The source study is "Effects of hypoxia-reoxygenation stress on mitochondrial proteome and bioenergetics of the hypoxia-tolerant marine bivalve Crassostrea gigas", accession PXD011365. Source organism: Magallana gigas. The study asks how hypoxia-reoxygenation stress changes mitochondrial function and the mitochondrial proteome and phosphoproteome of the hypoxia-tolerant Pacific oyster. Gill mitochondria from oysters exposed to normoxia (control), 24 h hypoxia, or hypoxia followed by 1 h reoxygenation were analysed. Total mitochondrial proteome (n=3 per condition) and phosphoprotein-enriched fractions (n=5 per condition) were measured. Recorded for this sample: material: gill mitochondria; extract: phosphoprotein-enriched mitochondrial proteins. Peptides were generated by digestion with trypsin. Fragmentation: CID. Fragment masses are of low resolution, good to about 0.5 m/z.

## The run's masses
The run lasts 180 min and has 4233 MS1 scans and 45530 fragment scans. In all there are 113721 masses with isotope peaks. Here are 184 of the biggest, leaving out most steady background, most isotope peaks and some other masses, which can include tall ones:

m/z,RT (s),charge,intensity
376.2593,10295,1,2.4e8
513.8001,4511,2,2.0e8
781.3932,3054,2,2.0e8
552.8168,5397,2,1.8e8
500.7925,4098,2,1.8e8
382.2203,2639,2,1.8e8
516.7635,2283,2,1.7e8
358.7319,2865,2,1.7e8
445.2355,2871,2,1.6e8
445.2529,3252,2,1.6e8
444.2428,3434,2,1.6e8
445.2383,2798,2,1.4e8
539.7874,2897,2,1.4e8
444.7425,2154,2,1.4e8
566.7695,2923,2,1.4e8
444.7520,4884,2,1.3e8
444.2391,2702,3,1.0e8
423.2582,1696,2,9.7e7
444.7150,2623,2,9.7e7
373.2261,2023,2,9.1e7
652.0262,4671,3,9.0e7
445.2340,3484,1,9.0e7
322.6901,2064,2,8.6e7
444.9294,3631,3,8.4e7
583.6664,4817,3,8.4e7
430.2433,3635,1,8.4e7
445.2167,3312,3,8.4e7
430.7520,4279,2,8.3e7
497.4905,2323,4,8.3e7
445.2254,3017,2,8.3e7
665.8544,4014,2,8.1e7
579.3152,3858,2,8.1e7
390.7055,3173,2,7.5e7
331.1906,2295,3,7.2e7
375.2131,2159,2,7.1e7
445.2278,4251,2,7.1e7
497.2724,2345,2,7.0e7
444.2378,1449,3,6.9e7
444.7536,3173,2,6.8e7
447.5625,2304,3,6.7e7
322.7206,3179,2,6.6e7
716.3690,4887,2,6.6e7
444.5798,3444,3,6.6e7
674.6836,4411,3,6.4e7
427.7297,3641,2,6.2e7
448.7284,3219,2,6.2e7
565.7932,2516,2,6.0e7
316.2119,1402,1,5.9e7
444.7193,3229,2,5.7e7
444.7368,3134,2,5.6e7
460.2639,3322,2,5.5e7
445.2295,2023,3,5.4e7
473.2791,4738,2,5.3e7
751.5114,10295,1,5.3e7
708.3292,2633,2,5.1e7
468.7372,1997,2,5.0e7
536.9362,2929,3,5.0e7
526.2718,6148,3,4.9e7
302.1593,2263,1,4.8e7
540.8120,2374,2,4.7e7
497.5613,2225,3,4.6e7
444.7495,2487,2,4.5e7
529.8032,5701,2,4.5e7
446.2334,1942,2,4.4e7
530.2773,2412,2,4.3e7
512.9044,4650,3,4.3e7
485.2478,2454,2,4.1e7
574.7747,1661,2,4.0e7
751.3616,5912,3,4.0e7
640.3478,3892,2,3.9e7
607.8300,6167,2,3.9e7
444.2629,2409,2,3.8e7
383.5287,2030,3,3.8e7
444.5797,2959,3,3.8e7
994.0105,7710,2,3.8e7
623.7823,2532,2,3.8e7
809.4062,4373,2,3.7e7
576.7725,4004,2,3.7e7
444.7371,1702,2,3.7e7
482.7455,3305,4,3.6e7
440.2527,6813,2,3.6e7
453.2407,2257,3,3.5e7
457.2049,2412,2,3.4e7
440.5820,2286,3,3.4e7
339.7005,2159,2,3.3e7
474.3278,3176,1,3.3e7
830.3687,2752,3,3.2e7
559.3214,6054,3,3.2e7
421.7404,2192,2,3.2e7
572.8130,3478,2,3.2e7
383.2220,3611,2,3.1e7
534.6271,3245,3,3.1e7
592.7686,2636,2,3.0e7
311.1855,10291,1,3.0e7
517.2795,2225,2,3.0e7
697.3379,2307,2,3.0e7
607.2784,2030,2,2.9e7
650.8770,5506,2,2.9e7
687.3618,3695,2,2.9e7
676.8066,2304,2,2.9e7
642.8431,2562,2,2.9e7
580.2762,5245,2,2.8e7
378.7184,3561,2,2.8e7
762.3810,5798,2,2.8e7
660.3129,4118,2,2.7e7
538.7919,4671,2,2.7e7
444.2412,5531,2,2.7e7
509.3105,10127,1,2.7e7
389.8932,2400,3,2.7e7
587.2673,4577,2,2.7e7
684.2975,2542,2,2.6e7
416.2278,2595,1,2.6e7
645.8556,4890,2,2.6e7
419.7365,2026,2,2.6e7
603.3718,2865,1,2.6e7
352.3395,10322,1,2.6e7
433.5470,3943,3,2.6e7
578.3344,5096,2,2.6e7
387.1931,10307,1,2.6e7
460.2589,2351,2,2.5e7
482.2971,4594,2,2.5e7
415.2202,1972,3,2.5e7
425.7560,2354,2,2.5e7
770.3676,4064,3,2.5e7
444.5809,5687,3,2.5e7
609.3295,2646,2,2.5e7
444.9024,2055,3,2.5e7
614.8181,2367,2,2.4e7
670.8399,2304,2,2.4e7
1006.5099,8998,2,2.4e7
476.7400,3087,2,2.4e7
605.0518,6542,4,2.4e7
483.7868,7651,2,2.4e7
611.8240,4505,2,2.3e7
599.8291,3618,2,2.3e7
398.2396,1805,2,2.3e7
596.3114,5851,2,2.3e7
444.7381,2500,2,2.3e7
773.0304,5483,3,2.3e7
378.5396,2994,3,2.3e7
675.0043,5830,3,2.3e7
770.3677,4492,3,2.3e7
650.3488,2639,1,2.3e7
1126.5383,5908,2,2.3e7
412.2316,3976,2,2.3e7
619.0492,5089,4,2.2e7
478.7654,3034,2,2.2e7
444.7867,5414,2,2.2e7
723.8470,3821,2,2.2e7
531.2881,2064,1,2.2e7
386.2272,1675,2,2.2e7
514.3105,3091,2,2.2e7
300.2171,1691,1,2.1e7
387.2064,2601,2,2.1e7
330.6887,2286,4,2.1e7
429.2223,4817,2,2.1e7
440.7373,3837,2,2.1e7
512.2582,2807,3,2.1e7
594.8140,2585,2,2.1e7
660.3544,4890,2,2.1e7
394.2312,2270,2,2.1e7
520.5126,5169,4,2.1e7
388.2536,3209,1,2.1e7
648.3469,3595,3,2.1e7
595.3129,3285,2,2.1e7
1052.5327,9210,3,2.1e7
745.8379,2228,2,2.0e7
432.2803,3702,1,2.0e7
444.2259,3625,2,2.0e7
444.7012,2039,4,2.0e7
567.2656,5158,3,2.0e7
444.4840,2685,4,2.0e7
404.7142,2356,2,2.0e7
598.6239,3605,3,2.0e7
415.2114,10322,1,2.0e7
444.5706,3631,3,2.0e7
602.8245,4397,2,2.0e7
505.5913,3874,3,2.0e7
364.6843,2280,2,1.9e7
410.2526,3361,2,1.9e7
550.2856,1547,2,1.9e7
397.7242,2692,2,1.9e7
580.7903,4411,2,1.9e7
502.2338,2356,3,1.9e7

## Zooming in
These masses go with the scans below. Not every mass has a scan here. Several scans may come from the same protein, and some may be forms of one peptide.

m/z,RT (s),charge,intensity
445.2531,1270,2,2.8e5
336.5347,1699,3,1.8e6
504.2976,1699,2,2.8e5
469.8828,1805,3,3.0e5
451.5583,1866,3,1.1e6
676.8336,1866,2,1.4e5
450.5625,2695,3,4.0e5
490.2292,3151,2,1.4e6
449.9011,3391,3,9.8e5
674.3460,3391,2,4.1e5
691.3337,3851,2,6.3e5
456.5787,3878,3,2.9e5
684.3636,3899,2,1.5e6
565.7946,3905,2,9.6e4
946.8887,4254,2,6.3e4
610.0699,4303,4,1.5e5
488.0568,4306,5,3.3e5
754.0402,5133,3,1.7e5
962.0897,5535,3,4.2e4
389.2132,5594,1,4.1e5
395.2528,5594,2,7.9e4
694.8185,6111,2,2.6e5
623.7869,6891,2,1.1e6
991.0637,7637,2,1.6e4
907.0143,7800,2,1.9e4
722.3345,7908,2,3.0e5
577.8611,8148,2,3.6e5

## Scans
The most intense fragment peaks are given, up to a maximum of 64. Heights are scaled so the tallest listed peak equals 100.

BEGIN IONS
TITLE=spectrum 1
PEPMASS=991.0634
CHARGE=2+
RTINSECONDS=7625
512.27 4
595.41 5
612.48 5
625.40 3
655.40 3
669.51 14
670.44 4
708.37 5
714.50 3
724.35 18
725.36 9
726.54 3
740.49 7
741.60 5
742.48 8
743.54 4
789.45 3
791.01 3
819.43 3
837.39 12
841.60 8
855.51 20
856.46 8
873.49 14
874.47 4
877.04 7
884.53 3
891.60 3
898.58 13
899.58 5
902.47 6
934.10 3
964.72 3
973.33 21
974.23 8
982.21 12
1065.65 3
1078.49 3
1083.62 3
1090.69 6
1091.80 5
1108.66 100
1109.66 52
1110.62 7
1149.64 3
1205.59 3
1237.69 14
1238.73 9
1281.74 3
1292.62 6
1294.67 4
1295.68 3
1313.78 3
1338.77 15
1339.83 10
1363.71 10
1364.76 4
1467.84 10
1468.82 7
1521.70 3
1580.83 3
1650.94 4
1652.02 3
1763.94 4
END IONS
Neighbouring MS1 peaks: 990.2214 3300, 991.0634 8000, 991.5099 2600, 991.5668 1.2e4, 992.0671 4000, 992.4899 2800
Annotated peaks: 595.41 = y6-NH3; 612.48 = y6; 625.40 = b6-H2O; 669.51 = y7; 670.44 = y7 isotope; 740.49 = y8; 791.01 = y16++; 841.60 = y9; 855.51 = b8-H2O; 856.46 = b8-H2O isotope; 873.49 = b8; 874.47 = b8 isotope; 898.58 = y10; 899.58 = y10 isotope; 982.21 = precursor-H2O++; 1065.65 = b10-H2O; 1083.62 = b10; 1090.69 = y12-H2O; 1091.80 = y12-H2O isotope; 1108.66 = y12; 1109.66 = y12 isotope; 1237.69 = y13; 1238.73 = y13 isotope; 1294.67 = b13-H2O; 1295.68 = b13-H2O isotope; 1338.77 = y14; 1339.83 = y14 isotope; 1467.84 = y15; 1468.82 = y15 isotope; 1580.83 = y16
Plausible peptides: {"ISISLETEPLGTAGPLALAK": "99%"}

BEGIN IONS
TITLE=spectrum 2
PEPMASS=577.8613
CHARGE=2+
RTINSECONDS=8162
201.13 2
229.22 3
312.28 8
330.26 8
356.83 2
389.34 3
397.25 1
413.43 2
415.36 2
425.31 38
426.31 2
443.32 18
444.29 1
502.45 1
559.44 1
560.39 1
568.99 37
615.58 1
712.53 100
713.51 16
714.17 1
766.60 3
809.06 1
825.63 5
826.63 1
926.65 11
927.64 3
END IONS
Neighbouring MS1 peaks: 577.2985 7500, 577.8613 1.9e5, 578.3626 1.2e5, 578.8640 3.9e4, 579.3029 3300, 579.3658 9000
Annotated peaks: 201.13 = a2; 229.22 = b2; 312.28 = b3-H2O; 330.26 = b3; 356.83 = y6++; 389.34 = y3; 425.31 = b4-H2O; 443.32 = b4; 444.29 = b4 isotope; 502.45 = y4; 568.99 = precursor-H2O++; 712.53 = y6; 713.51 = y6 isotope; 766.60 = b7; 825.63 = y7; 826.63 = y7 isotope; 926.65 = y8; 927.64 = y8 isotope
Plausible peptides: {"DLTIPLITIR": "99%"}

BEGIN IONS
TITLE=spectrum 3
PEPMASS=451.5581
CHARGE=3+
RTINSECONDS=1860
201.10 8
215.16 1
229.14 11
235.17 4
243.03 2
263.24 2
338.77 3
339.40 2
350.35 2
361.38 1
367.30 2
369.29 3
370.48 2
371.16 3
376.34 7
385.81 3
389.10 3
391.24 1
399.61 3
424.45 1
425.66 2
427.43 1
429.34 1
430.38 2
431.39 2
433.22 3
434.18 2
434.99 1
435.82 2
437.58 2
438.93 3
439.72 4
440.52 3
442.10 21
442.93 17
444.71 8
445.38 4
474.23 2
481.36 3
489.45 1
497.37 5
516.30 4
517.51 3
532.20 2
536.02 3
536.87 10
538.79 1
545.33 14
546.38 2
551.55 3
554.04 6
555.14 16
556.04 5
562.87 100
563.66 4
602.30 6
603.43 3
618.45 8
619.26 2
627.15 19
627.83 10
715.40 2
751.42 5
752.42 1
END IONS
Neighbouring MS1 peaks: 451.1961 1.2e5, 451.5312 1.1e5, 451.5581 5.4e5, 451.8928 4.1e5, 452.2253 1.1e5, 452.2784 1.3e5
Annotated peaks: 201.10 = a2; 229.14 = b2; 376.34 = y7++; 497.37 = y9++; 555.14 = y5; 556.04 = y5 isotope; 562.87 = y10++; 602.30 = b5; 603.43 = b5 isotope; 627.15 = y11++; 751.42 = y7; 752.42 = y7 isotope
Plausible peptides: {"VEMNQPVVDGHK": "99%"}

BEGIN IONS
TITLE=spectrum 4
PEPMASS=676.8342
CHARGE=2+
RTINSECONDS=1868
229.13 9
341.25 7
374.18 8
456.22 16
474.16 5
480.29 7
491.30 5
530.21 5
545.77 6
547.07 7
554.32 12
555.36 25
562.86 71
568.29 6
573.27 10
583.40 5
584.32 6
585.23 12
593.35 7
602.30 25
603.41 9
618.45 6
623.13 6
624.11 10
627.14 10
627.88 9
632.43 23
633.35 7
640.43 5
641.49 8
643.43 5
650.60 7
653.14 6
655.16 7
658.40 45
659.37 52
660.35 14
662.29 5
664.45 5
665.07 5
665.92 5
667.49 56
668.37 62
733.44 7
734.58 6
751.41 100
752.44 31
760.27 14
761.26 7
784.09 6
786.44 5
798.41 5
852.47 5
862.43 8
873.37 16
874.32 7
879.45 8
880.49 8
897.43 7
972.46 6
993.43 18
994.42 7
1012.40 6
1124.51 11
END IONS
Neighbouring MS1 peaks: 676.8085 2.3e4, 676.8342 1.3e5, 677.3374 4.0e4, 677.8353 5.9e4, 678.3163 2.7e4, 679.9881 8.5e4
The same neutral mass as scan 3, in a different charge state and at about the same time. Recurring here: that scan's b2, b5, y5, y7 and y10++.
Annotated peaks: 229.13 = b2; 341.25 = y3; 456.22 = y4 or b4-H2O; 474.16 = b4; 555.36 = y5; 562.86 = y10++; 584.32 = b5-H2O; 585.23 = b5-NH3; 602.30 = b5; 603.41 = b5 isotope; 667.49 = precursor-H2O++; 733.44 = y7-H2O; 751.41 = y7; 752.44 = y7 isotope; 798.41 = b7; 862.43 = y8-NH3; 879.45 = y8; 880.49 = b8-NH3; 897.43 = b8; 993.43 = y9; 1012.40 = b9; 1124.51 = y10
Plausible peptides: {"VEMNQPVVDGHK": "99%"}

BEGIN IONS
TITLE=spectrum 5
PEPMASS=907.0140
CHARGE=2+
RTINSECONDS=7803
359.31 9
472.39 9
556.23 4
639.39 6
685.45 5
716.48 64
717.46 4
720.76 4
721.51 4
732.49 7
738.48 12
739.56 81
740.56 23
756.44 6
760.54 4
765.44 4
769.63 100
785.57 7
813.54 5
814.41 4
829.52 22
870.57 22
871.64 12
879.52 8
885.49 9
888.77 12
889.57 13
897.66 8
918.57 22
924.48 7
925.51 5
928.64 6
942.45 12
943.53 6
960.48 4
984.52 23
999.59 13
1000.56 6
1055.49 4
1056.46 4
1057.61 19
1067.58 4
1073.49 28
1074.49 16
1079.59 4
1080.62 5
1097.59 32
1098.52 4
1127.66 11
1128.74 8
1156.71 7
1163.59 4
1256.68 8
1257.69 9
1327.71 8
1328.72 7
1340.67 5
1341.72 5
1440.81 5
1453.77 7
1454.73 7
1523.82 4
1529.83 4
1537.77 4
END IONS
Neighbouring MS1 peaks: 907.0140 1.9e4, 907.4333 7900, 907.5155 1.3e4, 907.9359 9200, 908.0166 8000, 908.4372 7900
Annotated peaks: 472.39 = y4; 556.23 = b5; 639.39 = b6-H2O; 716.48 = y6; 717.46 = y6 isotope; 738.48 = b7-H2O; 739.56 = b7-NH3; 740.56 = b7-NH3 isotope; 756.44 = b7; 765.44 = y14++; 829.52 = y7; 885.49 = b8; 928.64 = y8; 984.52 = b9; 1057.61 = y9; 1079.59 = b10-H2O; 1080.62 = b10-NH3; 1097.59 = b10; 1098.52 = b10 isotope; 1156.71 = y10; 1257.69 = y11; 1341.72 = b12; 1523.82 = b14-H2O; 1529.83 = y14
Plausible peptides: {"(cam)-LLNTGTVEVIPFTVPR": "70%", "another sequence or form": "30%"}

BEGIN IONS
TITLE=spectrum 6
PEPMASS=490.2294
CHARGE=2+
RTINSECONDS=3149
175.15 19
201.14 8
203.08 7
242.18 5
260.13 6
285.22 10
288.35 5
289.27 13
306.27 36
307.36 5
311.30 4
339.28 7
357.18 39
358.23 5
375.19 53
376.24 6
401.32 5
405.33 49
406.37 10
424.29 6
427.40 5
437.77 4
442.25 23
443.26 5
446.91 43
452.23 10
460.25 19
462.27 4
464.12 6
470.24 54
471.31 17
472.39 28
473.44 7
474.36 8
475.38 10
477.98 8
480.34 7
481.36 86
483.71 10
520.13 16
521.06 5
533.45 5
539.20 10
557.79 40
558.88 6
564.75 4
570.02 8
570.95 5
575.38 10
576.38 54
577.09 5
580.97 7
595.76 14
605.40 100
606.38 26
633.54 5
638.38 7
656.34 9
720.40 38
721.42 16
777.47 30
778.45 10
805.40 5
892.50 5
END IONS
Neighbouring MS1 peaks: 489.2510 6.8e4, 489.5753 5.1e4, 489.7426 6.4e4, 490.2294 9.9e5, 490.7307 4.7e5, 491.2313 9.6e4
Annotated peaks: 175.15 = y1 or a2; 203.08 = b2; 242.18 = b3-H2O; 260.13 = b3; 289.27 = y2-NH3; 306.27 = y2; 357.18 = b4-H2O; 375.19 = b4; 376.24 = b4 isotope; 405.33 = y3; 406.37 = y3 isotope; 446.91 = y8++; 460.25 = a5; 470.24 = b5-H2O; 471.31 = b5-H2O isotope; 474.36 = y4-H2O; 475.38 = y4-NH3; 481.36 = precursor-H2O++; 575.38 = b6; 605.40 = y5; 606.38 = y5 isotope; 656.34 = b7-H2O; 720.40 = y6; 721.42 = y6 isotope; 777.47 = y7; 778.45 = y7 isotope; 805.40 = b8; 892.50 = y8
Plausible peptides: {"SN(deam)GDLSVMR": "99%"}

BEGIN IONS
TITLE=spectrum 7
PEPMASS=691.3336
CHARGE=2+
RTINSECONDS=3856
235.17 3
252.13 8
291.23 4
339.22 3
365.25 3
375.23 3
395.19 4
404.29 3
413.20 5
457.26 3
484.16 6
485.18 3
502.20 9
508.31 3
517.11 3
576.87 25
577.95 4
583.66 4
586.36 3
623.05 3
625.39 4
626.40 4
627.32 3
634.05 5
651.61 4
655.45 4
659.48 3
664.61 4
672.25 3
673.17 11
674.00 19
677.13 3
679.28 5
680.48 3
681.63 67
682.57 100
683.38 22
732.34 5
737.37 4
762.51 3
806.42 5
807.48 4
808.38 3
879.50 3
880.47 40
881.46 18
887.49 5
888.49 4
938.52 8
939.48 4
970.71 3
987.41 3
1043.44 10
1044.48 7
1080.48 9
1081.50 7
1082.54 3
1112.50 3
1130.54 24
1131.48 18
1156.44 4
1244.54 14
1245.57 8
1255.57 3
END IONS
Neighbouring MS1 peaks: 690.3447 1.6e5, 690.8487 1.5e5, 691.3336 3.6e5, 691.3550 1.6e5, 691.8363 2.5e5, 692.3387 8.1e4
Annotated peaks: 235.17 = b2-NH3; 252.13 = b2; 339.22 = b3; 395.19 = y3; 484.16 = b4-H2O; 502.20 = b4; 508.31 = y4; 655.45 = y5; 682.57 = precursor-H2O++; 880.47 = y7; 881.46 = y7 isotope; 987.41 = b8; 1043.44 = y8; 1044.48 = y8 isotope; 1112.50 = y9-H2O; 1130.54 = y9; 1131.48 = y9 isotope; 1244.54 = y10; 1245.57 = y10 isotope
Plausible peptides: {"HNSYPQFLYGR": "99%"}

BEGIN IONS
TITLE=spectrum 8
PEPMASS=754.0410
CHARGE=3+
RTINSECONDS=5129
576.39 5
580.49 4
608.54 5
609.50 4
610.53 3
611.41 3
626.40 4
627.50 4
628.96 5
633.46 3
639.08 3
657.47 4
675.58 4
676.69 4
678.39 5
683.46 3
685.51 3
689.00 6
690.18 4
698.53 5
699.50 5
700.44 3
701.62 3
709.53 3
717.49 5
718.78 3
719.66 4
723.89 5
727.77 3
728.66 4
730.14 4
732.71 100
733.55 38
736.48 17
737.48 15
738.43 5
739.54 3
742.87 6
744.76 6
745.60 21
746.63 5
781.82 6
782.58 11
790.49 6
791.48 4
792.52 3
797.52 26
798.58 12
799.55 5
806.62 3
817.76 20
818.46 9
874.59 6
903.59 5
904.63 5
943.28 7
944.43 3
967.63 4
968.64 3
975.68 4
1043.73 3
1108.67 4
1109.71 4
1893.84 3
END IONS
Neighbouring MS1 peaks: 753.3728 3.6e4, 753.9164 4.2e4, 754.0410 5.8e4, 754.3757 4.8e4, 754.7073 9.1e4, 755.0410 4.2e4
Annotated peaks: 689.00 = y11++; 698.53 = b7; 732.71 = y12++; 781.82 = y13++; 797.52 = b8; 798.58 = b8 isotope; 817.76 = y14++; 1043.73 = b19++
Plausible peptides: {"LASEIIAVSC(cam)GPQQC(cam)QETLR": "90%"}

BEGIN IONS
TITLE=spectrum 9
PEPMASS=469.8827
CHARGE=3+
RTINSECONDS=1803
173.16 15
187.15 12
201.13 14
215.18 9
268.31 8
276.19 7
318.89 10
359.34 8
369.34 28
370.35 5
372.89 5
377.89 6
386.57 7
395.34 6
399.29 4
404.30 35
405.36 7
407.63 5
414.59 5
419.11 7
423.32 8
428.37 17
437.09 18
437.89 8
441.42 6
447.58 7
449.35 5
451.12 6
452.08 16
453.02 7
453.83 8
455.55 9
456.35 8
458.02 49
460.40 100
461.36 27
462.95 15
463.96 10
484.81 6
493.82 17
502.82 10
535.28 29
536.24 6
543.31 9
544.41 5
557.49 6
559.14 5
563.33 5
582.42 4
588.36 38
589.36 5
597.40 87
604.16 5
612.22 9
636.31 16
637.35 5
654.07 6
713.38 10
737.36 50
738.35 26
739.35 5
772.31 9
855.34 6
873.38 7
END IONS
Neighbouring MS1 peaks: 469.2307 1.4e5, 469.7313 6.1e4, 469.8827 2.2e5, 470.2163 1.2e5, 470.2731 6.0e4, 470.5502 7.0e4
Annotated peaks: 187.15 = a2; 215.18 = b2; 268.31 = y4++; 276.19 = y2; 318.89 = y5++; 404.30 = y3; 405.36 = y3 isotope; 428.37 = b8-H2O++; 437.09 = b8++; 493.82 = b9-H2O++; 502.82 = b9++; 535.28 = y4; 536.24 = y4 isotope; 588.36 = y10-H2O++; 597.40 = y10++; 636.31 = y5; 637.35 = y5 isotope; 654.07 = y11++; 772.31 = b7; 855.34 = b8-H2O; 873.38 = b8
Plausible peptides: {"TLSHSDMTMQTR": "99%"}

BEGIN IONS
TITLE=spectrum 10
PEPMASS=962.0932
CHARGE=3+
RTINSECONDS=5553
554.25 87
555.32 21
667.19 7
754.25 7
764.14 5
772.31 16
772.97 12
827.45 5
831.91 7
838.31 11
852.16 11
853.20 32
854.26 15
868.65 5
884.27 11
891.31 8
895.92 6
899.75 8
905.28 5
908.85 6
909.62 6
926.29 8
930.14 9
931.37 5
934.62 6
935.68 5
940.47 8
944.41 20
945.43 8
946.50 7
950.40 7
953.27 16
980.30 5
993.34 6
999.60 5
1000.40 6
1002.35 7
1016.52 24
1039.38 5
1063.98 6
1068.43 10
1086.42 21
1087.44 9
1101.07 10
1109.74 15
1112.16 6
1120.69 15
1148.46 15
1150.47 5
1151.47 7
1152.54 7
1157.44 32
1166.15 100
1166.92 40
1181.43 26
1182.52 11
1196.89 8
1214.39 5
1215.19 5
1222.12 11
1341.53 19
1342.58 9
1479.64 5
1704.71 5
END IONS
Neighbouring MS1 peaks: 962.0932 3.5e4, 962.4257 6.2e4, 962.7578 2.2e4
Annotated peaks: 554.25 = y5; 555.32 = y5 isotope; 667.19 = y6; 754.25 = b6; 772.31 = y14++; 827.45 = y7; 852.16 = y15++; 853.20 = b7; 854.26 = b7 isotope; 884.27 = y8; 899.75 = b15++ or y16-H2O++; 908.85 = y16++; 1016.52 = y18++; 1068.43 = b9 or y10-H2O; 1086.42 = y10; 1087.44 = y10 isotope; 1109.74 = b19++; 1157.44 = b20-H2O++ or b20-NH3++; 1166.15 = b20++; 1181.43 = b10; 1214.39 = b21++; 1341.53 = b11; 1342.58 = b11 isotope
Plausible peptides: {"HNNC(cam)DIVSQIC(cam)PC(cam)SISDGC(cam)LPPNAR": "99%"}

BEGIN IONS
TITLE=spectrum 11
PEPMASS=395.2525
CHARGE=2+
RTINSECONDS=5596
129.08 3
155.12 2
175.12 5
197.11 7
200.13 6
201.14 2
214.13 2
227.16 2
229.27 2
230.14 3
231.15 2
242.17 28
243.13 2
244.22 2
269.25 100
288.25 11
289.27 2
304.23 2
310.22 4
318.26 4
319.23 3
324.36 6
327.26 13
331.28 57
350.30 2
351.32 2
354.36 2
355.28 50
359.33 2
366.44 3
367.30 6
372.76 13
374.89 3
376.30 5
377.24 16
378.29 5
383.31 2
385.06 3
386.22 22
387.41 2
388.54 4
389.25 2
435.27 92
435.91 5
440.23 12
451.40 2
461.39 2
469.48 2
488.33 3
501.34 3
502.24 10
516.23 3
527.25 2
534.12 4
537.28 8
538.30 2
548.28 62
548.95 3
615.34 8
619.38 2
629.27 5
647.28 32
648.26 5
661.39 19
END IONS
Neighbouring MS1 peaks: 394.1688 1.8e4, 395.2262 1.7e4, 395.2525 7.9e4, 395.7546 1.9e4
Annotated peaks: 129.08 = b2; 175.12 = y1; 214.13 = a3; 242.17 = b3; 288.25 = y2; 327.26 = a4; 331.28 = y5++; 355.28 = b4; 386.22 = precursor-H2O++; 435.27 = y3; 502.24 = b5; 548.28 = y4; 615.34 = b6; 661.39 = y5
Plausible peptides: {"GALLFLR": "99%"}

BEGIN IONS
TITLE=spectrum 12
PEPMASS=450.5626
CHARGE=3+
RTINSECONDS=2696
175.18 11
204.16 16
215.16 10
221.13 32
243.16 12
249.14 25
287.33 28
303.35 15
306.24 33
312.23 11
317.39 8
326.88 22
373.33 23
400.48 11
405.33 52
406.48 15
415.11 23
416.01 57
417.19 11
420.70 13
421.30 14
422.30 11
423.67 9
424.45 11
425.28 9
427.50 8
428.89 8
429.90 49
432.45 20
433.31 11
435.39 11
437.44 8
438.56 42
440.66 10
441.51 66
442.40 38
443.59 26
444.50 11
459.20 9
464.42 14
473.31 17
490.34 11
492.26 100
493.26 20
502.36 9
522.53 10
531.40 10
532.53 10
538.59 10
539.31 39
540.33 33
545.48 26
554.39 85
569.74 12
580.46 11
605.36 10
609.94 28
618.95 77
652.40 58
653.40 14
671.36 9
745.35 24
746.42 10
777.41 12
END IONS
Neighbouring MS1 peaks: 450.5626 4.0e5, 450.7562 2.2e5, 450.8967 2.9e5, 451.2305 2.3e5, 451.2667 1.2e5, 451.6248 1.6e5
Compared with scan 6, this peptide measures about 370.22 Da heavier. The peaks in common include scan 6's y2, y3, y5 and y7. Moved by the same mass: scan 6's b4 to 745.35 (b7 here).
Annotated peaks: 175.18 = y1; 215.16 = a2; 243.16 = b2; 287.33 = b5++; 306.24 = y2; 373.33 = b7++; 405.33 = y3; 406.48 = y3 isotope; 429.90 = b8++; 473.31 = b9++; 490.34 = y9++; 492.26 = y4; 493.26 = y4 isotope; 554.39 = y10++; 605.36 = y5; 618.95 = y11++; 745.35 = b7; 746.42 = b7 isotope; 777.41 = y7
Plausible peptides: {"IEKSN(deam)GDLSVMR": "95%"}

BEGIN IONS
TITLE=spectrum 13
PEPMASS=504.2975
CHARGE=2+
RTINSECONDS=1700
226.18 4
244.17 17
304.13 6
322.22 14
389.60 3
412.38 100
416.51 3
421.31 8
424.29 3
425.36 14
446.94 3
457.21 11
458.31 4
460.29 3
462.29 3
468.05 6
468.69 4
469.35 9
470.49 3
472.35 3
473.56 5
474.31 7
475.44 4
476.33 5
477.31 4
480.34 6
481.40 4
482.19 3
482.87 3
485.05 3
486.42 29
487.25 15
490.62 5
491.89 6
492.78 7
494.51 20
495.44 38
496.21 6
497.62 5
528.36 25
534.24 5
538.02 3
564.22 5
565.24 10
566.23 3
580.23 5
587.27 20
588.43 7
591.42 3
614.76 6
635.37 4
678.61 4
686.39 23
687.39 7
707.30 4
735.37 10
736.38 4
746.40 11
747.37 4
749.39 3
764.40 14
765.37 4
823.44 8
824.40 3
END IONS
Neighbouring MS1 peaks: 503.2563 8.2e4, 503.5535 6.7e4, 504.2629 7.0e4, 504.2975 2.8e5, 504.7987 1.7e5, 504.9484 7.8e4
Annotated peaks: 226.18 = y2-H2O; 244.17 = y2; 304.13 = b3-H2O; 322.22 = b3; 412.38 = y7++; 421.31 = b4; 457.21 = y4-NH3; 458.31 = y4-NH3 isotope; 474.31 = y4; 495.44 = precursor-H2O++; 534.24 = b5; 587.27 = y5; 588.43 = y5 isotope; 635.37 = b6; 686.39 = y6; 687.39 = y6 isotope; 746.40 = b7-H2O; 747.37 = b7-H2O isotope; 764.40 = b7; 765.37 = b7 isotope; 823.44 = y7; 824.40 = y7 isotope
Plausible peptides: {"AIHVITEPK": "99%"}

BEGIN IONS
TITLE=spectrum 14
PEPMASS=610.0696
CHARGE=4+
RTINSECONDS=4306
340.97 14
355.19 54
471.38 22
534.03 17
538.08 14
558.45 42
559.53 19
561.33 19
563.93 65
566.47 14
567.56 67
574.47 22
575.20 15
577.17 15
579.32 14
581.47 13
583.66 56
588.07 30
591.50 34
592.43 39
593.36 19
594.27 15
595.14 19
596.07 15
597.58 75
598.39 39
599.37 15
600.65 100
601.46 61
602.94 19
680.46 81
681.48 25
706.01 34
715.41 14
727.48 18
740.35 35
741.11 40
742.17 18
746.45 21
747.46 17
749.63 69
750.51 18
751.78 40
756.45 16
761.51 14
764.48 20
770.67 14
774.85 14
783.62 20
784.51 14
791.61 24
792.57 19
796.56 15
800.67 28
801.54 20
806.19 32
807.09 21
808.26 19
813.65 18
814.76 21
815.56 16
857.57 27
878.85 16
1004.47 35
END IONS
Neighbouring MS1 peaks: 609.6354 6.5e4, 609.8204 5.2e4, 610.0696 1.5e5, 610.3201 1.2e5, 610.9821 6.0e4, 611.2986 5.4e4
Annotated peaks: 558.45 = y14+++; 680.46 = y6; 681.48 = y6 isotope; 706.01 = b12++ or y18+++; 746.45 = b7-H2O; 749.63 = b13++; 764.48 = b7; 878.85 = b15++
Plausible peptides: {"AIHVITEPKEYESMQPIHVSK selected as M+1": "99%"}

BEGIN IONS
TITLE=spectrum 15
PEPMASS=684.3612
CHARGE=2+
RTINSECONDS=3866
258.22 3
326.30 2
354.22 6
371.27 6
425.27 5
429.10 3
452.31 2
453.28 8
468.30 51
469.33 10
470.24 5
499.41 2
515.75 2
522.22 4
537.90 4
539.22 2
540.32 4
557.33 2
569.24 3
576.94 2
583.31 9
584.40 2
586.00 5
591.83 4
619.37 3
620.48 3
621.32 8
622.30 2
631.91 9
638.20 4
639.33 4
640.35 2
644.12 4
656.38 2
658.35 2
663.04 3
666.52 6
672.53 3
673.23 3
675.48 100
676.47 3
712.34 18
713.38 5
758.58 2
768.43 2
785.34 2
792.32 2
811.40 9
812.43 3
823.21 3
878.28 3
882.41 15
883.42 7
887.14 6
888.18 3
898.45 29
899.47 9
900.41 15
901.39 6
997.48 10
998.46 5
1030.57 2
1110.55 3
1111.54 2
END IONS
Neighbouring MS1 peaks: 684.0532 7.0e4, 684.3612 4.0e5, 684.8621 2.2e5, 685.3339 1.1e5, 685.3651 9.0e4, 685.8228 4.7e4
Annotated peaks: 258.22 = b2; 452.31 = b4-H2O; 453.28 = b4-NH3; 468.30 = y4; 469.33 = y4 isotope; 539.22 = b5-H2O; 540.32 = b5-NH3; 557.33 = b5; 583.31 = y5; 584.40 = y5 isotope; 656.38 = b6; 675.48 = precursor-H2O++; 712.34 = y6; 713.38 = y6 isotope; 768.43 = b7-NH3; 785.34 = b7; 811.40 = y7; 812.43 = y7 isotope; 882.41 = b8-H2O; 898.45 = y8; 899.47 = y8 isotope; 900.41 = b8; 901.39 = b8 isotope; 997.48 = y9 or b9; 1110.55 = y10; 1111.54 = y10 isotope
Plausible peptides: {"QEIVSVEDPPVR": "99%"}

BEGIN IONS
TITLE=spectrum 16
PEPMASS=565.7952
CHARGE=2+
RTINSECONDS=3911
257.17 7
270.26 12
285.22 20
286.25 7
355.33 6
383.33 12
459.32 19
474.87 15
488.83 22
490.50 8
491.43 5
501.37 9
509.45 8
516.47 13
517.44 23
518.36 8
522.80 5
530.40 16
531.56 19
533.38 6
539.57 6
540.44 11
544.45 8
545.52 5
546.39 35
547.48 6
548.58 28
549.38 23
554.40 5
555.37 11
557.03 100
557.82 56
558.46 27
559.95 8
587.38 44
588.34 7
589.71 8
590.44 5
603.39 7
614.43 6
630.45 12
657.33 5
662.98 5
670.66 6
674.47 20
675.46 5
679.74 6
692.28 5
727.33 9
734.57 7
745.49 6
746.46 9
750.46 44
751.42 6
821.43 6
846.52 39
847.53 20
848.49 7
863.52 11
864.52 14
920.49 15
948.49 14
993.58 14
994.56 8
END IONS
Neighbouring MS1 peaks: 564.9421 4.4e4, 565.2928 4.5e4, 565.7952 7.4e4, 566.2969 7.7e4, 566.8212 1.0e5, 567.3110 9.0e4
Annotated peaks: 257.17 = a2; 285.22 = b2; 501.37 = b4; 517.44 = y4; 518.36 = y4 isotope; 557.03 = precursor-H2O++; 614.43 = b5; 630.45 = y5; 727.33 = b6; 745.49 = y6; 846.52 = y7; 847.53 = y7 isotope; 993.58 = y8; 994.56 = y8 isotope
Plausible peptides: {"HFTDILQEK": "99%"}

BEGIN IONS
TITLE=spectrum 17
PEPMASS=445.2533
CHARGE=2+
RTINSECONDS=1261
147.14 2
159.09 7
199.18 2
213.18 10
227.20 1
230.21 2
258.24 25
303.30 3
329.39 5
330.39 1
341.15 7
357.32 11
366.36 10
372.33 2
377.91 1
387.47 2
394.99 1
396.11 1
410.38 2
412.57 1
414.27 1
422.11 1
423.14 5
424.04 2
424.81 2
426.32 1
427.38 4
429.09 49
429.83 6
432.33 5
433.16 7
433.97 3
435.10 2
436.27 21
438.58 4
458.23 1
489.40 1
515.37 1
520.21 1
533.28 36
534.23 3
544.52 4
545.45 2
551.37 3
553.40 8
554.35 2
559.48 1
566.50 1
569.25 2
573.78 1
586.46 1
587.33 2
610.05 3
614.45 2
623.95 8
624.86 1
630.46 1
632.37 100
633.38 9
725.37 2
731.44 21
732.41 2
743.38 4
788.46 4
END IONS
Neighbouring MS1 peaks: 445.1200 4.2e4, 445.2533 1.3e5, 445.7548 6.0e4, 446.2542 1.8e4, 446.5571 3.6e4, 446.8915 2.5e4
Annotated peaks: 159.09 = b2; 258.24 = b3; 303.30 = y3; 357.32 = b4; 366.36 = y7++; 432.33 = y4; 436.27 = precursor-H2O++; 533.28 = y5; 534.23 = y5 isotope; 632.37 = y6; 633.38 = y6 isotope; 731.44 = y7; 732.41 = y7 isotope; 743.38 = b8; 788.46 = y8
Plausible peptides: {"TGVVTEGVK": "99%"}

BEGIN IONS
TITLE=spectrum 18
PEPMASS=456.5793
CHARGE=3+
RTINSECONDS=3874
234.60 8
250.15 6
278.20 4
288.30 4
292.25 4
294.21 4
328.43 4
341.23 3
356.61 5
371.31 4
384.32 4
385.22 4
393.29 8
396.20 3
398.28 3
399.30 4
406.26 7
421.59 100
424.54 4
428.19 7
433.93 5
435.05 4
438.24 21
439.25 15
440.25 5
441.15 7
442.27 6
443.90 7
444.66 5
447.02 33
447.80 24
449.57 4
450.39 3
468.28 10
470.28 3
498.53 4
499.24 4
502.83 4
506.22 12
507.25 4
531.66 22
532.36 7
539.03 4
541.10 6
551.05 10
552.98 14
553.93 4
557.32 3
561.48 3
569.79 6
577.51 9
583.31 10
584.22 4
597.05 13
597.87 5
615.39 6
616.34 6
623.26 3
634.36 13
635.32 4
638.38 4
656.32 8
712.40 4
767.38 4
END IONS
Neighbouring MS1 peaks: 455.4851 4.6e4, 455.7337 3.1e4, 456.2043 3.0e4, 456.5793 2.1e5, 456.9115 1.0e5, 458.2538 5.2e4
The same neutral mass as scan 15, in a different charge state and at about the same time. Shared peaks include scan 15's b5, b6, y4, y5 and y6.
Annotated peaks: 234.60 = y4++; 468.28 = y4; 470.28 = b4; 557.32 = b5; 583.31 = y5; 584.22 = y5 isotope; 656.32 = b6; 712.40 = y6
Plausible peptides: {"QEIVSVEDPPVR": "90%"}

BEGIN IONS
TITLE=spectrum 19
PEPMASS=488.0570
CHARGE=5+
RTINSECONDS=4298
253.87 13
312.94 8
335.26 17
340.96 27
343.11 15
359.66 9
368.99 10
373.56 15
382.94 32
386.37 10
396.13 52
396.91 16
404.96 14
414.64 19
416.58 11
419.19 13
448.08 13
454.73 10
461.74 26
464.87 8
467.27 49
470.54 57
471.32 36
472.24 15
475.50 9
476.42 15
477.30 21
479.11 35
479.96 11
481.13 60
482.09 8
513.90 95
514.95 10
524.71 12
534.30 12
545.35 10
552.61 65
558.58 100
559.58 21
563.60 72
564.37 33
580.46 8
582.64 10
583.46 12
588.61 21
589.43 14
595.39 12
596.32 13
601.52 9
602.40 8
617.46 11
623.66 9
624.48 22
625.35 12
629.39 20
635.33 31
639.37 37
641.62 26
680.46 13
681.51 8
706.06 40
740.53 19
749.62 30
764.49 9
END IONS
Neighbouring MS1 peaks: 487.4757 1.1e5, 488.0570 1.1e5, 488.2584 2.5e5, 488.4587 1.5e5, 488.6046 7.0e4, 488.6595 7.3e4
Annotated peaks: 382.94 = b7++; 470.54 = y8++ or y4; 513.90 = y9++; 534.30 = b5; 558.58 = y14+++; 583.46 = y5; 635.33 = b6 or y16+++; 641.62 = b11++; 680.46 = y6; 706.06 = b12++; 749.62 = b13++; 764.49 = b7
Plausible peptides: {"AIHVITEPKEYESMQPIHVSK": "99%"}

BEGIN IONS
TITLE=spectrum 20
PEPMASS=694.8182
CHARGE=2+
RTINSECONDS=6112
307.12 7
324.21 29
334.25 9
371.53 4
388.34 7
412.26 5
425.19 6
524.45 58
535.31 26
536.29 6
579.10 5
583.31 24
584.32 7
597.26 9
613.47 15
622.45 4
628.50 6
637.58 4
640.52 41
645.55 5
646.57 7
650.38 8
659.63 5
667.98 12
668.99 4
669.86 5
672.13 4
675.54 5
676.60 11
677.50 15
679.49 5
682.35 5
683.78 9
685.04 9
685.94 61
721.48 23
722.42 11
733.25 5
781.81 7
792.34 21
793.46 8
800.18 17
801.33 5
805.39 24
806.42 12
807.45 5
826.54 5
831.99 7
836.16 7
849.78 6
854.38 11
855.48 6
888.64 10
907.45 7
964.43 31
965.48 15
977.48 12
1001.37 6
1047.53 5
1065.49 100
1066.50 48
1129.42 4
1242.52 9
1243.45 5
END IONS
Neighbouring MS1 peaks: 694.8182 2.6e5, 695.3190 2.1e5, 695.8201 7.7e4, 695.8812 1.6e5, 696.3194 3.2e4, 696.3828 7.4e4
Annotated peaks: 324.21 = b2; 388.34 = y3; 425.19 = b3; 524.45 = y9-H2O++; 535.31 = y4; 536.29 = y4 isotope; 579.10 = b5-H2O; 597.26 = b5; 613.47 = y10++; 667.98 = b6; 668.99 = b6 isotope; 685.94 = precursor-H2O++; 721.48 = y5; 722.42 = y5 isotope; 792.34 = y6; 793.46 = y6 isotope; 836.16 = b7-H2O; 854.38 = b7; 855.48 = b7 isotope; 907.45 = y7; 964.43 = y8; 965.48 = y8 isotope; 1001.37 = b8; 1047.53 = y9-H2O; 1065.49 = y9; 1066.50 = y9 isotope; 1129.42 = b9; 1242.52 = b10; 1243.45 = b10 isotope
Plausible peptides: {"YC(cam)TGDAWFQIK": "99%"}

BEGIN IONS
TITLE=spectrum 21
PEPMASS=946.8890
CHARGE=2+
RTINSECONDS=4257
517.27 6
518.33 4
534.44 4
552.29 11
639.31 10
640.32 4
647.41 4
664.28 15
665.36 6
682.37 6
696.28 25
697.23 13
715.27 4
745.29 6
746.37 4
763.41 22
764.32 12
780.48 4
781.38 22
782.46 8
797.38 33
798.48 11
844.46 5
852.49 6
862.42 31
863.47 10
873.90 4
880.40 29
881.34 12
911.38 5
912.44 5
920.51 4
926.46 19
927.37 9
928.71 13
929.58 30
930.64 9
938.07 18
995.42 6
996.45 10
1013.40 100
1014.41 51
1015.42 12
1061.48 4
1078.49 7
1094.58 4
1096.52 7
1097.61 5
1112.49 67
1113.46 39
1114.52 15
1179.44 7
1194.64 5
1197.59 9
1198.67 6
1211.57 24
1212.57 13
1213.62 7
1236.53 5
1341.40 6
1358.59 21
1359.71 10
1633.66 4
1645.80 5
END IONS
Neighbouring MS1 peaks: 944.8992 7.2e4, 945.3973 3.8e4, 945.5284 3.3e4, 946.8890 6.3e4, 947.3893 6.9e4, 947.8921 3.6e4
Annotated peaks: 517.27 = b5-H2O; 552.29 = y4; 639.31 = y5; 640.32 = y5 isotope; 664.28 = b6-H2O; 665.36 = b6-H2O isotope; 682.37 = b6; 696.28 = y6; 697.23 = y6 isotope; 763.41 = b7-H2O; 764.32 = b7-H2O isotope; 781.38 = b7; 782.46 = b7 isotope; 797.38 = y7; 798.48 = y7 isotope; 852.49 = a8; 862.42 = b8-H2O; 863.47 = b8-H2O isotope; 880.40 = b8; 881.34 = b8 isotope; 926.46 = y8; 927.37 = y8 isotope; 938.07 = precursor-H2O++; 995.42 = y9-H2O; 996.45 = y9-NH3; 1013.40 = y9; 1014.41 = y9 isotope; 1078.49 = b10-H2O; 1094.58 = y10-H2O; 1096.52 = b10; 1097.61 = b10 isotope; 1112.49 = y10; 1113.46 = y10 isotope; 1179.44 = b11-H2O; 1194.64 = y11-NH3; 1197.59 = b11; 1198.67 = b11 isotope; 1211.57 = y11; 1212.57 = y11 isotope; 1236.53 = b12-H2O; 1358.59 = y12; 1359.71 = y12 isotope; 1645.80 = y15
Plausible peptides: {"SC(cam)GTEFVVSETGSC(cam)MNK": "90%"}

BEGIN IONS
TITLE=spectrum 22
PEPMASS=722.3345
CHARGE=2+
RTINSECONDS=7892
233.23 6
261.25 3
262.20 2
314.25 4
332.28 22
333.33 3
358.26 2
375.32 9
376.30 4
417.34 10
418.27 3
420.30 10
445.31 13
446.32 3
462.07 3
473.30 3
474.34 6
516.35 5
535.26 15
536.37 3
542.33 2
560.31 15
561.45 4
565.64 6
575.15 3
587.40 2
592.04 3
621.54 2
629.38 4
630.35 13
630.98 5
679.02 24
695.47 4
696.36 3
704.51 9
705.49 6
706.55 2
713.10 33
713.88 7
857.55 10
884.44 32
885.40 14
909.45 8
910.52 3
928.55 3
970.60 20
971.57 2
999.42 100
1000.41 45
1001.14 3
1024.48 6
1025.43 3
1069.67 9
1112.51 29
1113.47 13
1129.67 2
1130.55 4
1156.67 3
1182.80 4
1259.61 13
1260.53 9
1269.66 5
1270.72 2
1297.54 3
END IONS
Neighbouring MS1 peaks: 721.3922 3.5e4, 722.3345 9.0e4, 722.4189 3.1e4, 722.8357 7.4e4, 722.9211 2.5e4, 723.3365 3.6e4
Annotated peaks: 314.25 = b3-H2O; 332.28 = b3; 417.34 = a4; 420.30 = y3; 445.31 = b4; 446.32 = b4 isotope; 535.26 = y4; 536.37 = y4 isotope; 542.33 = b5-H2O; 560.31 = b5; 561.45 = b5 isotope; 630.35 = y9++; 679.02 = y10++; 695.47 = a6; 713.10 = precursor-H2O++; 884.44 = y6; 885.40 = y6 isotope; 909.45 = b7; 910.52 = b7 isotope; 999.42 = y7; 1000.41 = y7 isotope; 1024.48 = b8; 1025.43 = b8 isotope; 1112.51 = y8; 1113.47 = y8 isotope; 1259.61 = y9; 1260.53 = y9 isotope; 1269.66 = a10; 1297.54 = b10
Plausible peptides: {"SPFIDYWDC(cam)LK": "99%"}

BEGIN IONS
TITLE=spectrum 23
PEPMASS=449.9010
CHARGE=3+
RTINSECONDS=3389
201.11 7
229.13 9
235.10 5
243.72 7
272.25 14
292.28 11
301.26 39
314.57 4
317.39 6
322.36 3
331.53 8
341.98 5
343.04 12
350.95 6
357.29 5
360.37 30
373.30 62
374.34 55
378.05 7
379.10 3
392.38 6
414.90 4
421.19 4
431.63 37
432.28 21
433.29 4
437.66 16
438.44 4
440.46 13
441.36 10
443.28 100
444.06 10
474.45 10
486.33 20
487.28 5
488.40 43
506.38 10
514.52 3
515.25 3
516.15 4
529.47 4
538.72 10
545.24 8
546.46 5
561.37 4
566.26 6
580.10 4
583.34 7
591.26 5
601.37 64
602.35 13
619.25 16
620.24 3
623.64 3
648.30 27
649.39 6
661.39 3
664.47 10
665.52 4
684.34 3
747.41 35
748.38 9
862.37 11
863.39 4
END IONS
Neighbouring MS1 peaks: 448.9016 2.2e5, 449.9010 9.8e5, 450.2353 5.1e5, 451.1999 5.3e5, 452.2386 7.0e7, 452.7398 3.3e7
Annotated peaks: 243.72 = y4++; 272.25 = y2; 301.26 = y5++; 373.30 = y3; 431.63 = b8++; 486.33 = y4; 487.28 = y4 isotope; 488.40 = b9++; 538.72 = b10++; 583.34 = y5-H2O; 591.26 = b5; 601.37 = y5; 602.35 = y5 isotope; 648.30 = b6; 649.39 = b6 isotope; 747.41 = b7; 748.38 = b7 isotope; 862.37 = b8; 863.39 = b8 isotope
Plausible peptides: {"KPSDYGVDITPR": "99%"}

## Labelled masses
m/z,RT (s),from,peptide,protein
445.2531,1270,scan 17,TGVVTEGVK,Electron transfer flavoprotein subunit beta (A0A8W8L0T9)
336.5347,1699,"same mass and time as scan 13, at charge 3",AIHVITEPK,Electron transfer flavoprotein subunit beta (A0A8W8L0T9)
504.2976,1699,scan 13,AIHVITEPK,Electron transfer flavoprotein subunit beta (A0A8W8L0T9)
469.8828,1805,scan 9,TLSHSDMTMQTR,ZP domain-containing protein (A0A8W8M1E1)
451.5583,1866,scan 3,VEMNQPVVDGHK,Coronin (A0A8W8KCS6)
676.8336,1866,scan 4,VEMNQPVVDGHK,Coronin (A0A8W8KCS6)
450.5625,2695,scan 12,IEKSN(deam)GDLSVMR,Electron transfer flavoprotein subunit beta (A0A8W8L0T9)
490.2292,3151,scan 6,SN(deam)GDLSVMR,Electron transfer flavoprotein subunit beta (A0A8W8L0T9)
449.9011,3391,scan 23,KPSDYGVDITPR,Electron transfer flavoprotein subunit beta (A0A8W8L0T9)
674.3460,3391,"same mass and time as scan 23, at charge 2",KPSDYGVDITPR,Electron transfer flavoprotein subunit beta (A0A8W8L0T9)
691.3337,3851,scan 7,HNSYPQFLYGR,Fibrinogen C-terminal domain-containing protein (A0A8W8KYG4)
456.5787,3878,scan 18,QEIVSVEDPPVR,Electron transfer flavoprotein subunit beta (A0A8W8L0T9)
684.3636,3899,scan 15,QEIVSVEDPPVR,Electron transfer flavoprotein subunit beta (A0A8W8L0T9)
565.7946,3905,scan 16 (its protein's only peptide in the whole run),HFTDILQEK,Tafazzin family protein (K1R5I9) (rests on one peptide)
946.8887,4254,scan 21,SC(cam)GTEFVVSETGSC(cam)MNK,ZP domain-containing protein (A0A8W8M1E1)
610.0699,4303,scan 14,AIHVITEPKEYESMQPIHVSK selected as M+1,Electron transfer flavoprotein subunit beta (A0A8W8L0T9)
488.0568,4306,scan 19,AIHVITEPKEYESMQPIHVSK,Electron transfer flavoprotein subunit beta (A0A8W8L0T9)
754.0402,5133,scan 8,LASEIIAVSC(cam)GPQQC(cam)QETLR,Electron transfer flavoprotein subunit beta (A0A8W8L0T9)
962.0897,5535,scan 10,HNNC(cam)DIVSQIC(cam)PC(cam)SISDGC(cam)LPPNAR,Fibrinogen C-terminal domain-containing protein (A0A8W8KYG4)
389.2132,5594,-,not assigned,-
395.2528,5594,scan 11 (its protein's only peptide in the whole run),GALLFLR,Solute carrier family 25 member 42 (A0A8W8P0B1) (rests on one peptide)
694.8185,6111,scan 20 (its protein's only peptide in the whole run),YC(cam)TGDAWFQIK,"Delta(3,5)-Delta(2,4)-dienoyl-CoA isomerase, mitochondrial (A0A8W8HWJ5) (rests on one peptide)"
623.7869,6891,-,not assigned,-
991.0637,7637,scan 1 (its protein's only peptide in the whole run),ISISLETEPLGTAGPLALAK,mannose-1-phosphate guanylyltransferase (A0A8W8LLS0) (rests on one peptide)
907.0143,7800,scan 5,(cam)-LLNTGTVEVIPFTVPR (uncertain),"Coronin (A0A8W8KCS6), if the peptide is right"
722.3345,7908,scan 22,SPFIDYWDC(cam)LK,Fibrinogen C-terminal domain-containing protein (A0A8W8KYG4)
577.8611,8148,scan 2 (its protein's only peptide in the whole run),DLTIPLITIR,Uncharacterized protein (A0A8W8JKU3) (rests on one peptide)

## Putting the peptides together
- Scans 6, 8, 12, 13, 14, 15, 17, 18, 19 and 23: 8 peptides of Electron transfer flavoprotein subunit beta (A0A8W8L0T9, Magallana gigas). These scans cover residues 27-35, 57-76, 86-106, 153-164 and 210-233 of its 255 residues.
- Scans 7, 10 and 22: 3 peptides of Fibrinogen C-terminal domain-containing protein (A0A8W8KYG4, Magallana gigas). These scans cover residues 52-76, 89-99 and 197-207 of its 233 residues.
- Scans 9 and 21: 2 peptides of ZP domain-containing protein (A0A8W8M1E1, Magallana gigas). These scans cover residues 80-96 and 125-136 of its 247 residues.